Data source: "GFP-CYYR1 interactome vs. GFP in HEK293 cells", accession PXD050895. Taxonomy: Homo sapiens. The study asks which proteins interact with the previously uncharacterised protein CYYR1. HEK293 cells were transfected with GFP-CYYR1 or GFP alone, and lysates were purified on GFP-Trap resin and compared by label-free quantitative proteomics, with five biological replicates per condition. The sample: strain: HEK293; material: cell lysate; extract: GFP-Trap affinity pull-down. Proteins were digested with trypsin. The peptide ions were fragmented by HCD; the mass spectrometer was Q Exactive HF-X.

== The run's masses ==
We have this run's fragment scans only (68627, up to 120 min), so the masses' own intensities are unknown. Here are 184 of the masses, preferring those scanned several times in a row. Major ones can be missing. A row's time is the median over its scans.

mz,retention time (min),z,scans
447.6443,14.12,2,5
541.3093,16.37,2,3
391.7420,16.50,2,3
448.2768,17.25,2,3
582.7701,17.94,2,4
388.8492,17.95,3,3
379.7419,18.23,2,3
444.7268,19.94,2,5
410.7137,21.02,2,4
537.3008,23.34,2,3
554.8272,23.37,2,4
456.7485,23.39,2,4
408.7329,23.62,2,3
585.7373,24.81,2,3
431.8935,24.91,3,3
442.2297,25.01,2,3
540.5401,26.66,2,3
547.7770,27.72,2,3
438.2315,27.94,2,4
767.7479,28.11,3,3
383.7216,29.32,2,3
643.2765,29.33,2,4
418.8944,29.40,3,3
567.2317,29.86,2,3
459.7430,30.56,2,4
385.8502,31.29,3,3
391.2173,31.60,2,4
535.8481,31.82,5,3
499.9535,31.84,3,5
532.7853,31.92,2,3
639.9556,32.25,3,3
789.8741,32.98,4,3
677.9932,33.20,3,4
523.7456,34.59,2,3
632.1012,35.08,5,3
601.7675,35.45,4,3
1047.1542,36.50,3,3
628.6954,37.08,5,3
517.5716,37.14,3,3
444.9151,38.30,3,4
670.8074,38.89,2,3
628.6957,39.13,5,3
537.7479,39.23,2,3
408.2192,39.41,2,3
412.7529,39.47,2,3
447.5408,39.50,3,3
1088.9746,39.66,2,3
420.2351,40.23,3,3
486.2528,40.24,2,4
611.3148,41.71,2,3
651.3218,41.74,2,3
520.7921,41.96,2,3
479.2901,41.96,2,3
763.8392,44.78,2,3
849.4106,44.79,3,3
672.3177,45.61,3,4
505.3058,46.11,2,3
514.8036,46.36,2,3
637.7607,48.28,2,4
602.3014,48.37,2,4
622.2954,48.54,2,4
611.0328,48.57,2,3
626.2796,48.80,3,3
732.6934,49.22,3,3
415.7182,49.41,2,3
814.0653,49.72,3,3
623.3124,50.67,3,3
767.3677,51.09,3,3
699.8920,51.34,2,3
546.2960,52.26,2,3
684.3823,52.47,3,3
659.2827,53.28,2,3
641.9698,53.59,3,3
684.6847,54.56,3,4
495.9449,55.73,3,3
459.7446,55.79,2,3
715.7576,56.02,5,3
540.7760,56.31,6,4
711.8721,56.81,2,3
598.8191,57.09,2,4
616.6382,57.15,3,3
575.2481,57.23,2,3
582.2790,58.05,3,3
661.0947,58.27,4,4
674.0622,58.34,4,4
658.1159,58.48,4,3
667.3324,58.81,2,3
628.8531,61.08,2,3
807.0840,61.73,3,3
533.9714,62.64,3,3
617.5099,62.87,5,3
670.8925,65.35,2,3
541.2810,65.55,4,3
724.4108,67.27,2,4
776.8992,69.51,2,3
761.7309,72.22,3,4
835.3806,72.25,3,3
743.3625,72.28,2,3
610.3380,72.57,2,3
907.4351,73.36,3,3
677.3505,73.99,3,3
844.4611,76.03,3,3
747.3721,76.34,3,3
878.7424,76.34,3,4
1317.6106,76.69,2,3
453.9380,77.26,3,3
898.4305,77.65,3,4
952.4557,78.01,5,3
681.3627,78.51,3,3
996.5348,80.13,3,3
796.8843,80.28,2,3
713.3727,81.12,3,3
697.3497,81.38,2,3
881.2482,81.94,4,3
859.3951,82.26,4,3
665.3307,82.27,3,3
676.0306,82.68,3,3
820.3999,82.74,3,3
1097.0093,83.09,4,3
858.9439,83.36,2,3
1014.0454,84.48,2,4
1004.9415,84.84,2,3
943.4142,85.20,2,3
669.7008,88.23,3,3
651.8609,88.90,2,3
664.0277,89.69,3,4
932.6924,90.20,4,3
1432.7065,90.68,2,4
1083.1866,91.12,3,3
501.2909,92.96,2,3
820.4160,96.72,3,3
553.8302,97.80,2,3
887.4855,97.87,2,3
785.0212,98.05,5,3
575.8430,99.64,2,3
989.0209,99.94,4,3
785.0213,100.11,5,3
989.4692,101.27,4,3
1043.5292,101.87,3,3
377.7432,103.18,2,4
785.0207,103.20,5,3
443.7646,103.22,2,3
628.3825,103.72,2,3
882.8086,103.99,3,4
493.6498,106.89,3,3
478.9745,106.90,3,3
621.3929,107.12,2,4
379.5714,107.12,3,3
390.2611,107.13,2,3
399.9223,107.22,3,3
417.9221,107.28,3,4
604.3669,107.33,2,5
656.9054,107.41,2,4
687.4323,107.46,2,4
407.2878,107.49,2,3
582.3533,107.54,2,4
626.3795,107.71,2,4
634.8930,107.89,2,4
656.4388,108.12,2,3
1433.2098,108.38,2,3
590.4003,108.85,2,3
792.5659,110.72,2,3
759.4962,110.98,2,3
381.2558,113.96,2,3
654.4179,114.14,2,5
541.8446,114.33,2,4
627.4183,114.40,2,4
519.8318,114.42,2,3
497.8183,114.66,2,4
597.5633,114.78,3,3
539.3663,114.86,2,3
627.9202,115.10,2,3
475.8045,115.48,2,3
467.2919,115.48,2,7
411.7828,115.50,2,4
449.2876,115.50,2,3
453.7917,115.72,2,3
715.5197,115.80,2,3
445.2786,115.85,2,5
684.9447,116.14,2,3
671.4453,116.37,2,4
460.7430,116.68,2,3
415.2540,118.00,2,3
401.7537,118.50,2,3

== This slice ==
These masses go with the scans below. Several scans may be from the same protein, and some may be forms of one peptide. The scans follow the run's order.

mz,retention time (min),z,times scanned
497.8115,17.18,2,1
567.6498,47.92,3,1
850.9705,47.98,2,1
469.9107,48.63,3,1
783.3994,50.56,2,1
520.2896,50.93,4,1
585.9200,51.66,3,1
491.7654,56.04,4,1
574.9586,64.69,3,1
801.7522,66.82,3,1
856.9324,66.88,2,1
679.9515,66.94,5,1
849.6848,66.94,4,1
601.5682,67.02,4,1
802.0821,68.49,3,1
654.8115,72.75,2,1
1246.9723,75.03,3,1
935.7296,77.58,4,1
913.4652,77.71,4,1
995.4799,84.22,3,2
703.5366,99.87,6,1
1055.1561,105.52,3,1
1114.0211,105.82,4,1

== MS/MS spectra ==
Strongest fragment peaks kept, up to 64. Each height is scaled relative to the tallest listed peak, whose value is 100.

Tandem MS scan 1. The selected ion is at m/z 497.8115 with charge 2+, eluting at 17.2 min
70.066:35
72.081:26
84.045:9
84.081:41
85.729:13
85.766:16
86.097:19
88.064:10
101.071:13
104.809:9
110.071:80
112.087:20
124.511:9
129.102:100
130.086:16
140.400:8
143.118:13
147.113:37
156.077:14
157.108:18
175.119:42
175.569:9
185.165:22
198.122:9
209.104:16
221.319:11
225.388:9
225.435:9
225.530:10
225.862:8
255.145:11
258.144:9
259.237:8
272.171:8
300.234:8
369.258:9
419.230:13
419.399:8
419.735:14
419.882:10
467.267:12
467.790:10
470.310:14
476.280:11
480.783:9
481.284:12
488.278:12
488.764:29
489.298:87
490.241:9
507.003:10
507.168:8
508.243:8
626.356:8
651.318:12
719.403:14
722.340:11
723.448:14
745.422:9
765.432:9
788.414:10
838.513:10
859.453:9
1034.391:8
Best candidate: VIREPKPR (prob. 80%)
Explained peaks:
70.066 Imm-P
72.081 Imm-V
84.045 Imm-E-H2O
84.081 Imm-K-NH3
86.097 Imm-L/I
112.087 Imm-R-NH3
157.108 y1-H2O
175.119 y1
185.165 a2
255.145 y2-NH3
272.171 y2
369.258 b3
481.284 b4-NH3
489.298 p-NH3++
626.356 y5
723.448 b6
765.432 y6-NH3

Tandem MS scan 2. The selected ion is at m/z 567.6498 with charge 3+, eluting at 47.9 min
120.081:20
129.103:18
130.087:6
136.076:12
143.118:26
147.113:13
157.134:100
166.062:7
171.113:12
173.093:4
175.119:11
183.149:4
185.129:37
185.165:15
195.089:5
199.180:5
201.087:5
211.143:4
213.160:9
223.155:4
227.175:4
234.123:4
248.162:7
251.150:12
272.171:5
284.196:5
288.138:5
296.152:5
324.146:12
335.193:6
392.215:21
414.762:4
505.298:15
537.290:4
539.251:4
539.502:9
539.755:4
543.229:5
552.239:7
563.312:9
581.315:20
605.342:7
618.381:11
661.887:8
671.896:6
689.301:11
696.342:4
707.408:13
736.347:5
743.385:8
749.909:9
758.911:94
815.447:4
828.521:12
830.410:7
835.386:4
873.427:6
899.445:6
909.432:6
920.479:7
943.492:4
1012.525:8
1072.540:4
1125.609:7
Best candidate: ALCATRQEPLLIGSTK (prob. 99%)
Explained peaks:
129.103 y1-H2O
130.087 y1-NH3
143.118 int(IG-CO)
147.113 y1
157.134 a2
171.113 int(IG)
173.093 int(AT)
183.149 int(PL-CO)
185.129 b2
199.180 int(LL-CO)
211.143 int(PL)
227.175 int(LL)
248.162 y2
284.196 int(LIG)
288.138 b3
335.193 y3
392.215 y4
414.762 y8++
505.298 y5
618.381 y6
671.896 y12++
707.408 y13++
749.909 y14-H2O++
758.911 y14++
815.447 y15++
828.521 y8
873.427 b8

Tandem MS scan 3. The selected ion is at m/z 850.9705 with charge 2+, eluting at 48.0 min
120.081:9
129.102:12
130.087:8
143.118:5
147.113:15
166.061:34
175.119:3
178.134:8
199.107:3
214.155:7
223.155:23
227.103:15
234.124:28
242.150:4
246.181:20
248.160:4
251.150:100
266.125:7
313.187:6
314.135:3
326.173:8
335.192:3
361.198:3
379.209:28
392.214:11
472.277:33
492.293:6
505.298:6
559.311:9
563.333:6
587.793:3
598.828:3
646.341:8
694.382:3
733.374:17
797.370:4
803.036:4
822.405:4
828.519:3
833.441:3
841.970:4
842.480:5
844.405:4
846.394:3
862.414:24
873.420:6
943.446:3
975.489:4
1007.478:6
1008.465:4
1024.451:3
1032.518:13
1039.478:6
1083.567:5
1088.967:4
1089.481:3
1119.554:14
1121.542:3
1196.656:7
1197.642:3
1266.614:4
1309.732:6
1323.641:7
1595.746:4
Same neutral mass as scan 2, at another charge and at about the same time. Shared peaks include scan 2's b8, y1, y2, y3, y4, y5 and y8.
Best candidate: ALCATRQEPLLIGSTK (prob. 90%)
Explained peaks:
129.102 y1-H2O
130.087 y1-NH3
147.113 y1
248.160 y2
335.192 y3
392.214 y4
505.298 y5
598.828 b11++
828.519 y8
841.970 p-H2O++
842.480 p-H2O++ isotope
873.420 b8
1083.567 b10
1196.656 b11
1309.732 b12

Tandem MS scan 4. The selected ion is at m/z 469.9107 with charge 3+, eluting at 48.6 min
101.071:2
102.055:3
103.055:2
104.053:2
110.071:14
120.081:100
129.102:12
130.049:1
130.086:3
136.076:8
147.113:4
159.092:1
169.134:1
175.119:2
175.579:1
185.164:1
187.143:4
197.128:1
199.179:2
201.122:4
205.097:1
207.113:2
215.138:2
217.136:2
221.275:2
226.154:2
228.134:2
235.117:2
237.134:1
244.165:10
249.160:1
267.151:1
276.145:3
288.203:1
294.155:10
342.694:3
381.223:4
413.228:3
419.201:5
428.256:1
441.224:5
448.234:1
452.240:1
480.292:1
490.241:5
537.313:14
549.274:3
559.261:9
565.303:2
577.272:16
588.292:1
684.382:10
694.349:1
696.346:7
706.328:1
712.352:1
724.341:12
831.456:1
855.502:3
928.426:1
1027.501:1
Best candidate: RFDASFFGVHPK (prob. 99%)
Explained peaks:
110.071 Imm-H
120.081 Imm-F
129.102 y1-H2O
130.086 y1-NH3
147.113 y1
205.097 int(FG)
226.154 y2-H2O
235.117 int(HP)
237.134 int(VH)
244.165 y2
294.155 int(GVH)
342.694 y6++
381.223 y3
419.201 b3
441.224 int(FGVH)
480.292 y4
490.241 b4
537.313 y5
549.274 a5
559.261 b5-H2O
577.272 b5
684.382 y6
696.346 a6
706.328 b6-H2O
724.341 b6
831.456 y7
928.426 b8
1027.501 b9

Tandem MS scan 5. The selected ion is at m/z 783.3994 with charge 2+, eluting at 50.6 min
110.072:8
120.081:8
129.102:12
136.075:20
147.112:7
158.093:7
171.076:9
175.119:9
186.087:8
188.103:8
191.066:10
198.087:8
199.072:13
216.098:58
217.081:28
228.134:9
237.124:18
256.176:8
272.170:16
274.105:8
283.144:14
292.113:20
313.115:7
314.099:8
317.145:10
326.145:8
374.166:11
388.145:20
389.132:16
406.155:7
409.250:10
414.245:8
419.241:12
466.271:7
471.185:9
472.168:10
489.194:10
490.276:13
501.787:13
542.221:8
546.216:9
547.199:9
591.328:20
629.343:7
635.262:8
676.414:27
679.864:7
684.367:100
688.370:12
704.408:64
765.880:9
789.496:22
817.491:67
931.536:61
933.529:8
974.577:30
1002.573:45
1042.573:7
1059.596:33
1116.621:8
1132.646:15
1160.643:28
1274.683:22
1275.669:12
Best candidate: RVYATILNAGTNTDG (prob. 99%)
Explained peaks:
136.075 Imm-Y
158.093 int(NA-CO)
186.087 int(NA)
188.103 int(TN-CO)
191.066 y2
198.087 int(TN-H2O)
199.072 int(TD-H2O)
216.098 int(TN)
217.081 int(TD)
228.134 int(LN)
256.176 b2
274.105 y3-H2O
292.113 y3
317.145 int(TNT)
374.166 int(GTNT)
388.145 y4-H2O
389.132 y4-NH3
406.155 y4
409.250 b7++
419.241 b3
466.271 b8++
489.194 y5-H2O
490.276 b4
501.787 b9++
546.216 y6-H2O
547.199 y6-NH3
591.328 b5
635.262 y7
676.414 a6
688.370 b13++
704.408 b6
789.496 a7
817.491 b7
931.536 b8
974.577 a9
1002.573 b9
1042.573 b10-NH3
1059.596 b10
1132.646 a11
1160.643 b11
1274.683 b12

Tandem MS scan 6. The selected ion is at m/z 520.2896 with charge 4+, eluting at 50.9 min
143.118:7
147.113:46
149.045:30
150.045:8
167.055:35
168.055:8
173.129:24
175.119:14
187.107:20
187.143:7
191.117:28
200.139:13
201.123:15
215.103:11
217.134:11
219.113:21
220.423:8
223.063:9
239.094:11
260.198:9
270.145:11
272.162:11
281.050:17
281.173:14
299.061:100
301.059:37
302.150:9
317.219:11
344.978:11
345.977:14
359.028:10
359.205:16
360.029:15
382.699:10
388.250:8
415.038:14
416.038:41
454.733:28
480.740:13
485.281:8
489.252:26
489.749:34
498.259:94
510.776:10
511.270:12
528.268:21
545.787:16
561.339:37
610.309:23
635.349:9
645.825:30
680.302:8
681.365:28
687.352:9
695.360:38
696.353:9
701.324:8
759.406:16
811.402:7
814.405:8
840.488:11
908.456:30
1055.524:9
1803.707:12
Best candidate: FRDSILRSDEAVKPFGLK (prob. 90%)
Explained peaks:
147.113 y1
260.198 y2
281.173 y5++
317.219 y3
545.787 b9++
561.339 y5
610.309 b10++
645.825 b11++
695.360 b12++
759.406 b13++
Probably mixed in: FASTVFPSDHIPSR [z=3] - y1 175.119, b2 219.113, y3 359.205, y7 811.402, y8 908.456, y9 1055.524

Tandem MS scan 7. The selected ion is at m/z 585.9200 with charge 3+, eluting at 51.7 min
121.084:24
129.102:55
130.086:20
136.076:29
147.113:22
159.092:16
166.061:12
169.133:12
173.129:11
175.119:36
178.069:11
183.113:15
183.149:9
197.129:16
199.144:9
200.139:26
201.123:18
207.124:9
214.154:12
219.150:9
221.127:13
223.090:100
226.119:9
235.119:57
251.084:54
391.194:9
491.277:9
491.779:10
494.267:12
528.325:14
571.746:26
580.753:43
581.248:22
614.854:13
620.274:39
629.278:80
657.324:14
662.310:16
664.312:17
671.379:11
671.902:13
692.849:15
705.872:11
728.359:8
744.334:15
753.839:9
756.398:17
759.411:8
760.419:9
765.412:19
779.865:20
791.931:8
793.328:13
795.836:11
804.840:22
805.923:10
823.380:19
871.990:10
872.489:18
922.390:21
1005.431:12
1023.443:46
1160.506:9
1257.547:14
Best candidate: FCFTPHTEEGCLSER (prob. 99%)
Explained peaks:
173.129 int(LS-CO)
175.119 y1
183.113 int(LS-H2O)
201.123 int(LS)
207.124 int(PH-CO)
223.090 a2
235.119 int(PH)
251.084 b2
391.194 y3
571.746 y10-H2O++
580.753 y10++
620.274 y11-H2O++
629.278 y11++
664.312 y6
744.334 y13-H2O++
795.836 y14-H2O++
804.840 y14++
922.390 y8
1005.431 y9-H2O
1023.443 y9
1160.506 y10
1257.547 y11

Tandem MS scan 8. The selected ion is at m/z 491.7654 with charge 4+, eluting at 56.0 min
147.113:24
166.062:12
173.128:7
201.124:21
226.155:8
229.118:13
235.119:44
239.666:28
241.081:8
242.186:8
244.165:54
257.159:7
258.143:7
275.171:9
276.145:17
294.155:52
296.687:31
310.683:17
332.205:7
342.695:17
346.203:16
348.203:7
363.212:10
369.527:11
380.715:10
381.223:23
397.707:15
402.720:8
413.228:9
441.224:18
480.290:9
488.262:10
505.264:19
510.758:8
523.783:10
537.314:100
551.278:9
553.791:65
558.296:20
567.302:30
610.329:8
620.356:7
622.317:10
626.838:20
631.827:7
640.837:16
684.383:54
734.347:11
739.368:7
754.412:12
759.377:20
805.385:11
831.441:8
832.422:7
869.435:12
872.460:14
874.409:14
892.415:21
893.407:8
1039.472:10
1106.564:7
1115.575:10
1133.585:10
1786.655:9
Compared with scan 4, this peptide measures about 556.32 Da heavier. Recurring here: that scan's y1, y2, y3, y4, y5, y6, y6++ and y7. Moved by the same mass: scan 4's b5 to 1133.585 (b10 here).
Best candidate: LKDLSRFDASFFGVHPK (prob. 99%)
Explained peaks:
147.113 y1
226.155 y2-H2O
242.186 b2
244.165 y2
294.155 int(GVH)
342.695 y6++
363.212 y3-H2O
381.223 y3
441.224 int(FGVH)
480.290 y4
488.262 b8++
523.783 b9++
537.314 y5
558.296 b10-H2O++
567.302 b10++
631.827 b11-H2O++
640.837 b11++
684.383 y6
739.368 y13-NH3++
831.441 y7
1115.575 b10-H2O
1133.585 b10
Probably mixed in: HRLVNACLAEELPHIHAFEQK [z=5] - y2 275.171, y4 551.278, y5 622.317, y6 759.377, y7 872.460

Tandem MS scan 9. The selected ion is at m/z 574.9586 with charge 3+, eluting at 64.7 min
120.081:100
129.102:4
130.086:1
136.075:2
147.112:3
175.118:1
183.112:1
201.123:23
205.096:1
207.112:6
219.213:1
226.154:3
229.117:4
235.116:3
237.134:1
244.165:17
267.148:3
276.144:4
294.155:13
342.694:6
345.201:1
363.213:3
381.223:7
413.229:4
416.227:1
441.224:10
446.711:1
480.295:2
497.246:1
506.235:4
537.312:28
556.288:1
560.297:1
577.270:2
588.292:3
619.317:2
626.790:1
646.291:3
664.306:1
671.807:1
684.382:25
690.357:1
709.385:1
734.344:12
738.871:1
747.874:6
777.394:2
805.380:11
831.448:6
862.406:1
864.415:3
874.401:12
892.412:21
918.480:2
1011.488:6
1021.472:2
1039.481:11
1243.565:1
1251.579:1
Compared with scan 8, this peptide measures about 241.18 Da lighter. Recurring here: that scan's y1, y2, y3, y4, y5, y6, y6++ and y7. Shifted by that mass, divided by the ion's charge: scan 8's b10 to 892.412 (b8 here), b10++ to 446.711 (b8++ here).
Best candidate: DLSRFDASFFGVHPK (prob. 99%)
Explained peaks:
120.081 Imm-F
129.102 y1-H2O
130.086 y1-NH3
147.112 y1
201.123 a2
205.096 int(FG)
226.154 y2-H2O
229.117 b2
235.116 int(HP)
237.134 int(VH)
244.165 y2
294.155 int(GVH)
342.694 y6++
363.213 y3-H2O
381.223 y3
416.227 y7++
441.224 int(FGVH)
446.711 b8++
480.295 y4
506.235 int(SRFD)
537.312 y5
619.317 b5
684.382 y6
734.344 b6
738.871 y13-H2O++
747.874 y13++
805.380 b7
831.448 y7
864.415 a8
874.401 b8-H2O
892.412 b8
918.480 y8
1011.488 a9
1021.472 b9-H2O
1039.481 b9
1243.565 b11

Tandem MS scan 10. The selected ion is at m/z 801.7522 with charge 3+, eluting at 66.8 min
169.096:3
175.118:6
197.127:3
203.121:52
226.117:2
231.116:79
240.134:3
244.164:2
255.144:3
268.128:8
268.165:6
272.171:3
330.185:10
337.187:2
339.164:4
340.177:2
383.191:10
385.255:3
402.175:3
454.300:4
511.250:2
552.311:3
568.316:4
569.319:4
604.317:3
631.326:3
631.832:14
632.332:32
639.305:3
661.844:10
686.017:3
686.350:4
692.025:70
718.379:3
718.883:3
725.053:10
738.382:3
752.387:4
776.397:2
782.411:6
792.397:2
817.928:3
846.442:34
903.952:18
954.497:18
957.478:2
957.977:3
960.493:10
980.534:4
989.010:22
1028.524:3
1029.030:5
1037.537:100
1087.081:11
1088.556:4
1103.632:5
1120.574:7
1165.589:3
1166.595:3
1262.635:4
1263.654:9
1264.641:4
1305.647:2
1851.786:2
Best candidate: MVVPGLDGAQIPRDPSQQELPR (prob. 99%)
Explained peaks:
175.118 y1
197.127 int(VP)
203.121 a2
231.116 b2
255.144 y2-NH3
268.165 int(PGL)
272.171 y2
330.185 b3
383.191 int(PGLD)
385.255 y3
511.250 int(PGLDGA)
604.317 y10-H2O++
661.844 y11++
692.025 y19+++
718.379 y12++
718.883 y12++ isotope
725.053 y20+++
782.411 y13++
817.928 y14++
846.442 y15++
903.952 y16++
954.497 y8
960.493 y17++
989.010 y18++
1028.524 y19-H2O++
1029.030 y19-NH3++
1037.537 y19++
1087.081 y20++
1305.647 y11-NH3

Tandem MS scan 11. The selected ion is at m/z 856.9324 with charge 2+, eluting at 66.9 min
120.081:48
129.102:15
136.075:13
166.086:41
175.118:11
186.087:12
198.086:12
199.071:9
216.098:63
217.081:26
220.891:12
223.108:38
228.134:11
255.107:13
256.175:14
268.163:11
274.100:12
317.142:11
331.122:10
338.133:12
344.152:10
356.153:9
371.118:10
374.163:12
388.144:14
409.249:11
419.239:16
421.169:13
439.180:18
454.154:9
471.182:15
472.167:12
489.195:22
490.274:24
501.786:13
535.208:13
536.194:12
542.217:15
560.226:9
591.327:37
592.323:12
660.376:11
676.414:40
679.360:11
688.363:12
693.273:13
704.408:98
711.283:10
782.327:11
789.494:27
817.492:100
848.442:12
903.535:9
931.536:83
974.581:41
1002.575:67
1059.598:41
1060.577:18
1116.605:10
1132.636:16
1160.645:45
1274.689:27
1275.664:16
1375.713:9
Relative to scan 5, this peptide measures about 147.07 Da heavier. Shared peaks include scan 5's b7, b8, b9, b9++, b10, b11, b12 and b13++. Moved by the same mass: scan 5's y2 to 338.133 (y3 here), y3 to 439.180 (y4 here), y7 to 782.327 (y8 here).
Best candidate: RVYATILNAGTNTDGF (prob. 99%)
Explained peaks:
120.081 Imm-F
136.075 Imm-Y
166.086 y1
186.087 int(NA)
198.086 int(TN-H2O)
199.071 int(TD-H2O)
216.098 int(TN)
217.081 int(TD)
223.108 y2
228.134 int(LN)
256.175 b2
317.142 int(TNT)
331.122 int(NTD)
338.133 y3
374.163 int(GTNT)
388.144 int(NTDG)
419.239 b3
421.169 y4-H2O
439.180 y4
490.274 b4
501.786 b9++
535.208 y5-H2O
536.194 y5-NH3
591.327 b5
676.414 a6
679.360 b13-H2O++
688.363 b13++
693.273 y7-H2O
704.408 b6
711.283 y7
782.327 y8
789.494 a7
817.492 b7
903.535 a8
931.536 b8
974.581 a9
1002.575 b9
1059.598 b10
1160.645 b11
1274.689 b12
1375.713 b13

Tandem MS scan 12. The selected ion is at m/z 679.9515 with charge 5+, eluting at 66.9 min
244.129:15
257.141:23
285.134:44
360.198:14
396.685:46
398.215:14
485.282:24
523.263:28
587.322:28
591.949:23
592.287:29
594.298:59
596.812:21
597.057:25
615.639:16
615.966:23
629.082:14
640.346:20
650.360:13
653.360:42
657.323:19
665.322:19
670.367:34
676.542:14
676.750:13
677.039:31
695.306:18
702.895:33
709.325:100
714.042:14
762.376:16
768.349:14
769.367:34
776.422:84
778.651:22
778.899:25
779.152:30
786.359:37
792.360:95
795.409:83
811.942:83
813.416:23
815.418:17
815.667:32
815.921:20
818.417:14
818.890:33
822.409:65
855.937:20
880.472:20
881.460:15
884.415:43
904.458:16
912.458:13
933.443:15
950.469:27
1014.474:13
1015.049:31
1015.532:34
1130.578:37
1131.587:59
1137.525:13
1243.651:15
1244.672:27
Best candidate: HFLLEEDKPEEPTAHAFVSTLTRGDLSSIR (prob. 90%)
Explained peaks:
257.141 a2
285.134 b2
398.215 b3
587.322 y16+++
591.949 b15+++
592.287 b15+++ isotope
615.639 b16+++
640.346 b5
653.360 y12++
676.542 p-NH3^5
677.039 y19+++
702.895 y13++
776.422 y14++
795.409 y22+++
811.942 y15++
818.890 b14++
880.472 y16++
884.415 b7
1015.049 y19++

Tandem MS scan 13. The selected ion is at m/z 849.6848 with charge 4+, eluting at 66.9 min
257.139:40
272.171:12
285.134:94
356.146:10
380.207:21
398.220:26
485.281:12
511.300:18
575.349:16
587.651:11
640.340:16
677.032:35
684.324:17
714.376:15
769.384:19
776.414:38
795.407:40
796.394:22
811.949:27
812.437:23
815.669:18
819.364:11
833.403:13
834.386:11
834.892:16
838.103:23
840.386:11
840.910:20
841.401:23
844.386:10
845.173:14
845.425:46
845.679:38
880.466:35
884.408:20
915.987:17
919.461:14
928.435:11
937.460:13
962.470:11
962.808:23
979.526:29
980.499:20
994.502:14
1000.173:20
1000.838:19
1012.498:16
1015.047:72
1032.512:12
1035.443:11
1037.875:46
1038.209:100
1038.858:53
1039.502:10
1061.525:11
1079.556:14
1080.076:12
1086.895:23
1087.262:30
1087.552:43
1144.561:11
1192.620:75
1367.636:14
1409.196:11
The same neutral mass as scan 12, in a different charge state and at about the same time. Recurring here: that scan's b5, b7, y14++, y15++, y16++, y19++, y19+++ and y22+++.
Best candidate: HFLLEEDKPEEPTAHAFVSTLTRGDLSSIR (prob. 99%)
Explained peaks:
257.139 a2
285.134 b2
356.146 int(PEE)
380.207 b3-H2O
398.220 b3
511.300 b4
575.349 y5
640.340 b5
677.032 y19+++
684.324 b11++
769.384 b6
776.414 y14++
795.407 y22+++
811.949 y15++
838.103 y23+++
845.173 p-H2O++++
845.425 p-NH3++++
845.679 p-NH3++++ isotope
880.466 y16++
884.408 b7
915.987 y17++
919.461 y25+++
962.470 y26+++
962.808 y26+++ isotope
994.502 b8-H2O
1000.173 y27+++
1012.498 b8
1015.047 y19++
1037.875 y28+++
1038.209 y28+++ isotope
1079.556 y20++
1086.895 y29+++
1192.620 y22++
1367.636 b11

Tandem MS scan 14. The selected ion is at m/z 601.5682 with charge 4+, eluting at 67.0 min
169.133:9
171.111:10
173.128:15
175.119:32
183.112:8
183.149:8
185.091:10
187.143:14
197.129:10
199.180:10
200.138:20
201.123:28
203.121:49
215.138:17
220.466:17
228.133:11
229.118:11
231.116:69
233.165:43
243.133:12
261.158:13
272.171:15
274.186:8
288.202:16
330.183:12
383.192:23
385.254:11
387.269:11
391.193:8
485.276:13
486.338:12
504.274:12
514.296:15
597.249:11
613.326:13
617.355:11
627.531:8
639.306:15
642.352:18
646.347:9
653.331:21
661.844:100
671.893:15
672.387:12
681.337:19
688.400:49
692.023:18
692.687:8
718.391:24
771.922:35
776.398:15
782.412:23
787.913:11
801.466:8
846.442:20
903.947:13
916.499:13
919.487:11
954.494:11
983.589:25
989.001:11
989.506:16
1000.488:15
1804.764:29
The same neutral mass as scan 10, at another charge and at about the same time. The peaks in common include scan 10's y8, y11++, y12++, y13++, y15++, y16++, y18++ and y19+++.
Best candidate: MVVPGLDGAQIPRDPSQQELPR (prob. 99%)
Explained peaks:
169.133 int(VP-CO)
171.111 int(GL)
175.119 y1
185.091 int(PS)
197.129 int(VP)
201.123 int(LD-CO)
203.121 a2
215.138 int(EL-CO)
229.118 int(LD)
231.116 b2
243.133 int(EL)
272.171 y2
330.183 b3
383.192 int(PGLD)
385.254 y3
514.296 y4
613.326 y10++
642.352 y5
653.331 y11-NH3++
661.844 y11++
692.023 y19+++
718.391 y12++
782.412 y13++
846.442 y15++
903.947 y16++
954.494 y8
989.001 y18++
989.506 y18++ isotope

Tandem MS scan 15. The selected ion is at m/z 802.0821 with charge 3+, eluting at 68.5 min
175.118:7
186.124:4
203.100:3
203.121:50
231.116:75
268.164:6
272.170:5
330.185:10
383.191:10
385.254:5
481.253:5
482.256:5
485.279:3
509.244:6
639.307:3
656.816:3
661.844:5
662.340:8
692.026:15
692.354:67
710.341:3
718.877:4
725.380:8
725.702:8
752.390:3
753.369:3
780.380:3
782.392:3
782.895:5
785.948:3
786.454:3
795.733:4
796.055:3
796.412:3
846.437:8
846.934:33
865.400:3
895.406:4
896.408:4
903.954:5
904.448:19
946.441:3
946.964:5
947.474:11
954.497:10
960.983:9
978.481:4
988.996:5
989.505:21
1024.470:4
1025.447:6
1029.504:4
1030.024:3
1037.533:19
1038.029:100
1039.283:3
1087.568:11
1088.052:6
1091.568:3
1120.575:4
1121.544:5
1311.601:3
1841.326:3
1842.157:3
Compared with scan 14, this peptide measures about 0.98 Da heavier. The peaks in common include scan 14's b2, b3, y1, y2, y3, y8 and y11++. Shifted by that mass, divided by the ion's charge: scan 14's y13++ to 782.895, y15++ to 846.934, y16++ to 904.448, y18++ to 989.505, y19+++ to 692.354.
Best candidate: MVVPGLDGAQ[Deamidated]IPRDPSQQELPR (prob. 50%) / MVVPGLDGAQIPRDPSQQ[Deamidated]ELPR (prob. 15%) / MVVPGLDGAQIPRDPSQ[Deamidated]QELPR (prob. 15%)
Explained peaks, assuming the first:
175.118 y1
203.121 a2
231.116 b2
268.164 int(PGL)
272.170 y2
330.185 b3
383.191 int(PGLD)
385.254 y3
661.844 y11++
662.340 y11++ isotope
692.354 y19+++
725.380 y20+++
752.390 y6-H2O
782.895 y13++
796.412 p-NH3+++
846.934 y15++
904.448 y16++
954.497 y8
960.983 y17++
989.505 y18++
1029.504 y19-NH3++
1038.029 y19++
1087.568 y20++

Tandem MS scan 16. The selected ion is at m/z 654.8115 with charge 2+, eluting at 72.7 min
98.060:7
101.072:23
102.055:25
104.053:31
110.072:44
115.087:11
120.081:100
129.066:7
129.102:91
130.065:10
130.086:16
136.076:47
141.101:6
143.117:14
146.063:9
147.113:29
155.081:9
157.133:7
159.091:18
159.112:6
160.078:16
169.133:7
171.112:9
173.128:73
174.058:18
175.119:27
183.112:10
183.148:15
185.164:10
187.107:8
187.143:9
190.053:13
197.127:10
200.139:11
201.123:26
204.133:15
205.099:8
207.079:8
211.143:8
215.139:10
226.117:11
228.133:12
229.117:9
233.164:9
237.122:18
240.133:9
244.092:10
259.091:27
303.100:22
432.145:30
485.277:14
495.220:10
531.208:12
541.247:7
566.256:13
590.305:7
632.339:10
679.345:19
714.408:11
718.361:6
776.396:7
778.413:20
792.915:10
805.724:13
Best candidate: [Acetyl]-MEEVVIAGM[Oxidation]SGK (prob. 99%)
Explained peaks:
102.055 Imm-E
104.053 Imm-M
129.102 y1-H2O
130.086 y1-NH3
146.063 a1
147.113 y1
174.058 b1
187.107 y2-NH3
204.133 y2
303.100 b2
432.145 b3
495.220 y5
531.208 b4
566.256 y6
679.345 y7
714.408 y8-CH4SO
778.413 y8

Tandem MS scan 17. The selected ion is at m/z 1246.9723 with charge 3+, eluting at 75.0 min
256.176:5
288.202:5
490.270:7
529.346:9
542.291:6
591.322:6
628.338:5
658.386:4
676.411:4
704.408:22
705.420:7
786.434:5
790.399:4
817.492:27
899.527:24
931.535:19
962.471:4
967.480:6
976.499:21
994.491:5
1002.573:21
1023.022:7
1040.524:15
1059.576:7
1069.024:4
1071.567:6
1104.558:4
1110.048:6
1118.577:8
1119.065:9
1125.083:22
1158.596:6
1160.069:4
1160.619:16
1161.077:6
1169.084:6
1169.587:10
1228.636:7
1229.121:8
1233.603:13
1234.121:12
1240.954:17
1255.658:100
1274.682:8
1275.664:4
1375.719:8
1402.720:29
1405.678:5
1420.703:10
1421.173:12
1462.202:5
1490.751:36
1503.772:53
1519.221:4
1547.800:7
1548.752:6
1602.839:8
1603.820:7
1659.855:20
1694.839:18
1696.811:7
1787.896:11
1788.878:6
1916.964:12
Against scan 11, this peptide measures about 2026.04 Da heavier. Shared peaks include that scan's b5, b6, b7, b8, b9, b10, b12 and b13.
Best candidate: RVYATILNAGTNTDGFKEQGVTFPSGDIQEQLIR (prob. 99%)
Explained peaks:
256.176 b2
288.202 y2
490.270 b4
529.346 y4
591.322 b5
628.338 y11++
658.386 y5
676.411 a6
704.408 b6
786.434 y6
817.492 b7
899.527 y7
931.535 b8
967.480 b18-H2O++
976.499 b18++
1002.573 b9
1023.022 y18++
1040.524 b19++
1059.576 b10
1069.024 b20++
1071.567 y9
1110.048 b21-NH3++
1118.577 b21++
1125.083 y20++
1158.596 y10
1160.069 b22-H2O++
1169.084 b22++
1169.587 b22++ isotope
1233.603 b23-H2O++
1234.121 b23-NH3++
1240.954 p-H2O+++
1255.658 y11
1274.682 b12
1375.719 b13
1402.720 y12
1420.703 b27++
1490.751 b14
1503.772 y13
1547.800 b15
1602.839 y14
1659.855 y15
1694.839 b16
1787.896 y16
1916.964 y17

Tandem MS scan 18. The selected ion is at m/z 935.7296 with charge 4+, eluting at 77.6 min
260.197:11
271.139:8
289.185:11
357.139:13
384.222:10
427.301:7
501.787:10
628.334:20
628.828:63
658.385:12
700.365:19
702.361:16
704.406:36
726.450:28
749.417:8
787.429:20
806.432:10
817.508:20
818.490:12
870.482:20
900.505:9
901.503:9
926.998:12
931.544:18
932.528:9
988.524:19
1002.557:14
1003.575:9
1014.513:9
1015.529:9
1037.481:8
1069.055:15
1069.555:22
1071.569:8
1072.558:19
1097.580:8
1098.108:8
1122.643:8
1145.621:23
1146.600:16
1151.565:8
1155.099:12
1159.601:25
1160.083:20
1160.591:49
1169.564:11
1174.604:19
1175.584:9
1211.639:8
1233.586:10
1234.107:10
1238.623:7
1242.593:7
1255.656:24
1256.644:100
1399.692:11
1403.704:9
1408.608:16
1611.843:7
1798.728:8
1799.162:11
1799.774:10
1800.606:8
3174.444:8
Best candidate: RVYATILNAGTNTDGFKEQGVTFPSGDIQ[Deamidated]EQLIR (prob. 40%)
Explained peaks:
357.139 int(PSGD)
501.787 b9++
628.828 y11++
658.385 y5
702.361 y12++
704.406 b6
787.429 y6
817.508 b7
900.505 y7
901.503 y7 isotope
931.544 b8
1002.557 b9
1014.513 y18-H2O++
1015.529 y8
1069.055 b20++
1069.555 b20++ isotope
1072.558 y9
1151.565 b32+++
1159.601 y10
1160.083 b22-H2O++
1160.591 b22-NH3++
1233.586 y22++
1234.107 b23-NH3++
1238.623 y11-H2O
1256.644 y11
1403.704 y12

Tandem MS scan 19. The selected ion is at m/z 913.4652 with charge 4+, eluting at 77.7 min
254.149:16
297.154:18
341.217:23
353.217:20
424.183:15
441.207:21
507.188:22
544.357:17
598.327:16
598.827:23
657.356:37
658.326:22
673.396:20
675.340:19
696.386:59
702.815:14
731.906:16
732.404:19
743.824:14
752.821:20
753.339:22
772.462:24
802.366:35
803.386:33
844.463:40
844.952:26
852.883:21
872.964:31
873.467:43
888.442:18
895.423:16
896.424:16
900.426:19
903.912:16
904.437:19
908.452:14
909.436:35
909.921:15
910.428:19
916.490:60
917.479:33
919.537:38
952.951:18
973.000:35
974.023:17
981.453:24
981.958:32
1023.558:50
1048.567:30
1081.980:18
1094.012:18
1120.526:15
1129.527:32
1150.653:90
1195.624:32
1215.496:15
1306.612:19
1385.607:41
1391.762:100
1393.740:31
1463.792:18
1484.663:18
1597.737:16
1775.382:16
Best candidate: CPPGVVPACHNSKDTVTISGPQAPVFEFVEQLRK (prob. 90%)
Explained peaks:
254.149 int(PGV)
297.154 int(PQA)
353.217 int(PGVV)
544.357 y4
598.327 y9++
598.827 y9++ isotope
673.396 y5
696.386 y11++
731.906 y12++
732.404 y12++ isotope
772.462 y6
803.386 b16++
844.463 y14++
872.964 y15++
873.467 y15++ isotope
910.428 b18++
916.490 y16++
919.537 y7
1023.558 y18++
1048.567 y8
1195.624 y9
1391.762 y11

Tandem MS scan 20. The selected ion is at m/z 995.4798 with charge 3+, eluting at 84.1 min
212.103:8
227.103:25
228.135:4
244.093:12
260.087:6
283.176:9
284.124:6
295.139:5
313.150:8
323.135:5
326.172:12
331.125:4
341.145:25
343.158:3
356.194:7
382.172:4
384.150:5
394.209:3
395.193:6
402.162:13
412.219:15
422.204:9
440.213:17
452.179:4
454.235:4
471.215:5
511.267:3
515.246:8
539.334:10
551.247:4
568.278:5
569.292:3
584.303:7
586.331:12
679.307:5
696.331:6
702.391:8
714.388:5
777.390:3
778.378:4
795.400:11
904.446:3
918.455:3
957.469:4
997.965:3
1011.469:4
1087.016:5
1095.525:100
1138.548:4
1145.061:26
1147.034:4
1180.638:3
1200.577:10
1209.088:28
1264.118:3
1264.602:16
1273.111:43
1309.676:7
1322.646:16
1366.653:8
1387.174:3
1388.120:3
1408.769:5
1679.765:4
Best candidate: GGPEVQQVPAGERPLWFICSGM[Oxidation]GT[Dehydrated]QWR (prob. 20%) / GGPEVQQVPAGERPLWFICS[Dehydrated]GM[Oxidation]GTQWR (prob. 15%)
Explained peaks, assuming the first:
212.103 b3
227.103 int(PE)
228.135 int(VQ)
284.124 int(GPE)
313.150 a4
323.135 b4-H2O
326.172 int(PEV)
341.145 b4
356.194 int(VQQ)
412.219 a5
422.204 b5-H2O
440.213 b5
551.247 b6-NH3
568.278 b6
679.307 b7-NH3
696.331 b7
777.390 b8-H2O
778.378 b8-NH3
795.400 b8
918.455 y15++
957.469 y25+++
1011.469 y17++
1087.016 y19-NH3++
1095.525 y19++
1145.061 y20++
1200.577 y21-NH3++
1209.088 y21++
1264.118 y22-H2O++
1264.602 y22-NH3++
1273.111 y22++
1322.646 y23++
1387.174 y24++
1679.765 y14

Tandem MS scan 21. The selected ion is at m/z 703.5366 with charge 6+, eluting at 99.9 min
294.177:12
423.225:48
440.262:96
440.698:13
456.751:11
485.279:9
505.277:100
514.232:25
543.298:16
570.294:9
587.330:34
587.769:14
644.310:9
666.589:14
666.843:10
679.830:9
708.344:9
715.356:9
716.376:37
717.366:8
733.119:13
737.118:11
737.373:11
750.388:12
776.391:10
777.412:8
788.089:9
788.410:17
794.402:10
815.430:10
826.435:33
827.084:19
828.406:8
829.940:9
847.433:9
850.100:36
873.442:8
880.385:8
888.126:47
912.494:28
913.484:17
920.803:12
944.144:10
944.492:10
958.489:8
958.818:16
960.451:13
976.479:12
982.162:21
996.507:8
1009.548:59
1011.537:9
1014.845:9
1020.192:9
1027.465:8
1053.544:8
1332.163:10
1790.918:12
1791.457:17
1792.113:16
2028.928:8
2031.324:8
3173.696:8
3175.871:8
Best candidate: DHRDNLEFFLAGIGRLHLSGIDANPNALFPPVEFPAPR with an M+3 precursor (prob. 95%)
Explained peaks:
423.225 int(PPVE)
440.262 y4
440.698 b7++
456.751 y8++
505.277 y9++
514.232 b8++
570.294 y5-NH3
587.330 y5
587.769 b9++
644.310 b10++
679.830 b11++
708.344 b12++
716.376 y6
750.388 b20+++
788.089 b21+++
815.430 y7
826.435 b22+++
850.100 b23+++
880.385 b7
888.126 b24+++
912.494 y8
958.489 b26+++
958.818 b26+++ isotope
982.162 b27+++
996.507 b17++
1009.548 y9
1011.537 y19++
1027.465 b8

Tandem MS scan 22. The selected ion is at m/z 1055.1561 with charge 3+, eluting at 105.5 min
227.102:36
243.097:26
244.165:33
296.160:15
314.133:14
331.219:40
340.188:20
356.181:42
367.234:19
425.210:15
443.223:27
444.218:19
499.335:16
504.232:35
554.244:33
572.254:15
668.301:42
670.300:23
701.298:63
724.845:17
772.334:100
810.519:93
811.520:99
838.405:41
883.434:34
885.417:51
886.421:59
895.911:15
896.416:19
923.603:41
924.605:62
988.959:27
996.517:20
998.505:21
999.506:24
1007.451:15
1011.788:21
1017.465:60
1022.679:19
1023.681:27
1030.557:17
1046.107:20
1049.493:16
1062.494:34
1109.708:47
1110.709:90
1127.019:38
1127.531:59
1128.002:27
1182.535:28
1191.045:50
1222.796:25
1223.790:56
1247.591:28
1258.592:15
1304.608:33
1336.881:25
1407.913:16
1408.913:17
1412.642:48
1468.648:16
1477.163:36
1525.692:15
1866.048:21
Best candidate: LPESENLQEFWDNLIGGVDMVTDDDRR (prob. 99%)
Explained peaks:
314.133 int(PES)
331.219 y2
340.188 b3
504.232 y8++
668.301 y12++
670.300 b6
724.845 y13++
838.405 y15++
895.911 y16++
896.416 y16++ isotope
988.959 y17++
1007.451 y8
1017.465 y26+++
1049.493 p-NH3+++
1062.494 y18++
1127.019 y19++
1182.535 y20-NH3++
1191.045 y20++
1247.591 y21++
1304.608 y22++
1412.642 y24++
1468.648 y25-NH3++
1477.163 y25++
1525.692 y26++

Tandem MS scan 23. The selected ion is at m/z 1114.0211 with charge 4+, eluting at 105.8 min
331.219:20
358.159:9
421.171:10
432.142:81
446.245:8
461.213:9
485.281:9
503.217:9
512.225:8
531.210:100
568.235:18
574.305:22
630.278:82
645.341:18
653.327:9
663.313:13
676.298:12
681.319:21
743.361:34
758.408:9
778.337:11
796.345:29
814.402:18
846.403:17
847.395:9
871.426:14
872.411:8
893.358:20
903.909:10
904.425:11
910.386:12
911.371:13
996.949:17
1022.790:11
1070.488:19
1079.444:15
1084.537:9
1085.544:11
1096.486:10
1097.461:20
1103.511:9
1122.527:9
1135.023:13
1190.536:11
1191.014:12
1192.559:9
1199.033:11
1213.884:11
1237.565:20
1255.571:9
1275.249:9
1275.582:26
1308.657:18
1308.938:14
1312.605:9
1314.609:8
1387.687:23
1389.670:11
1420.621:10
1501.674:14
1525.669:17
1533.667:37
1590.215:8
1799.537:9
Best candidate: [Acetyl]-MEEVVIAGMSGKLPESENLQEFWDNLIGGVDM[Oxidation]VTDDDRR (prob. 99%)
Explained peaks:
331.219 y2
358.159 int(EEV)
432.142 b3
446.245 y3
503.217 y8-H2O++
512.225 y8++
531.210 b4
630.278 b5
676.298 y5
743.361 b6
814.402 b7
846.403 y15++
871.426 b8
903.909 y16++
996.949 y17++
1022.790 y26+++
1070.488 y18++
1135.023 y19++
1190.536 y20-NH3++
1199.033 y20++
1213.884 y32+++
1237.565 y10
1255.571 y21++
1275.249 y34+++
1275.582 y34+++ isotope
1312.605 y22++
1387.687 b13
1420.621 y24++
1533.667 y26++
1590.215 y27++

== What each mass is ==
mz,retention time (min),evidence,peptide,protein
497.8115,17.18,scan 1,VIREPKPR (uncertain),"FASN, if the peptide is right"
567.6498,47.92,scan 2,ALCATRQEPLLIGSTK,FASN
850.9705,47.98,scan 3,ALCATRQEPLLIGSTK,FASN
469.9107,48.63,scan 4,RFDASFFGVHPK,FASN
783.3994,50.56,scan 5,RVYATILNAGTNTDG,FASN
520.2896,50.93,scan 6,FRDSILRSDEAVKPFGLK,FASN
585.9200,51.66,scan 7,FCFTPHTEEGCLSER,FASN
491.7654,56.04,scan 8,LKDLSRFDASFFGVHPK,FASN
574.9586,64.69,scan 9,DLSRFDASFFGVHPK,FASN
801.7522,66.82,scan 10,MVVPGLDGAQIPRDPSQQELPR,FASN
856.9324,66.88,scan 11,RVYATILNAGTNTDGF,FASN
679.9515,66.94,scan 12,HFLLEEDKPEEPTAHAFVSTLTRGDLSSIR,FASN
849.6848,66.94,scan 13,HFLLEEDKPEEPTAHAFVSTLTRGDLSSIR,FASN
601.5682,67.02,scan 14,MVVPGLDGAQIPRDPSQQELPR,FASN
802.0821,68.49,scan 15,MVVPGLDGAQ[Deamidated]IPRDPSQQELPR (uncertain),"FASN, if the peptide is right"
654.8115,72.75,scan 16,[Acetyl]-MEEVVIAGM[Oxidation]SGK,FASN
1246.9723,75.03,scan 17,RVYATILNAGTNTDGFKEQGVTFPSGDIQEQLIR,FASN
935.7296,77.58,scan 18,RVYATILNAGTNTDGFKEQGVTFPSGDIQ[Deamidated]EQLIR (only a guess),"FASN, if the peptide is right"
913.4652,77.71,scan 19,CPPGVVPACHNSKDTVTISGPQAPVFEFVEQLRK,FASN
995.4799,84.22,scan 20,GGPEVQQVPAGERPLWFICSGM[Oxidation]GT[Dehydrated]QWR (only a guess),"FASN, if the peptide is right"
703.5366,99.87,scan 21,DHRDNLEFFLAGIGRLHLSGIDANPNALFPPVEFPAPR with an M+3 precursor,FASN
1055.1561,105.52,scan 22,LPESENLQEFWDNLIGGVDMVTDDDRR,FASN
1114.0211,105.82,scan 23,[Acetyl]-MEEVVIAGMSGKLPESENLQEFWDNLIGGVDM[Oxidation]VTDDDRR,FASN

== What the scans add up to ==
- Scans 2, 3, 4, 5, 6, 7, 8, 9, 10, 11, 12, 13, 14, 16, 17, 19, 21, 22 and 23: 16 peptides of Fatty acid synthase (FASN, P49327). These scans cover residues 1-39, 54-70, 241-274, 311-326, 516-533, 634-667, 788-825, 1117-1131, 1159-1180 and 1516-1545 of its 2511 residues. Scans 1, 15, 18 and 20 may belong here too.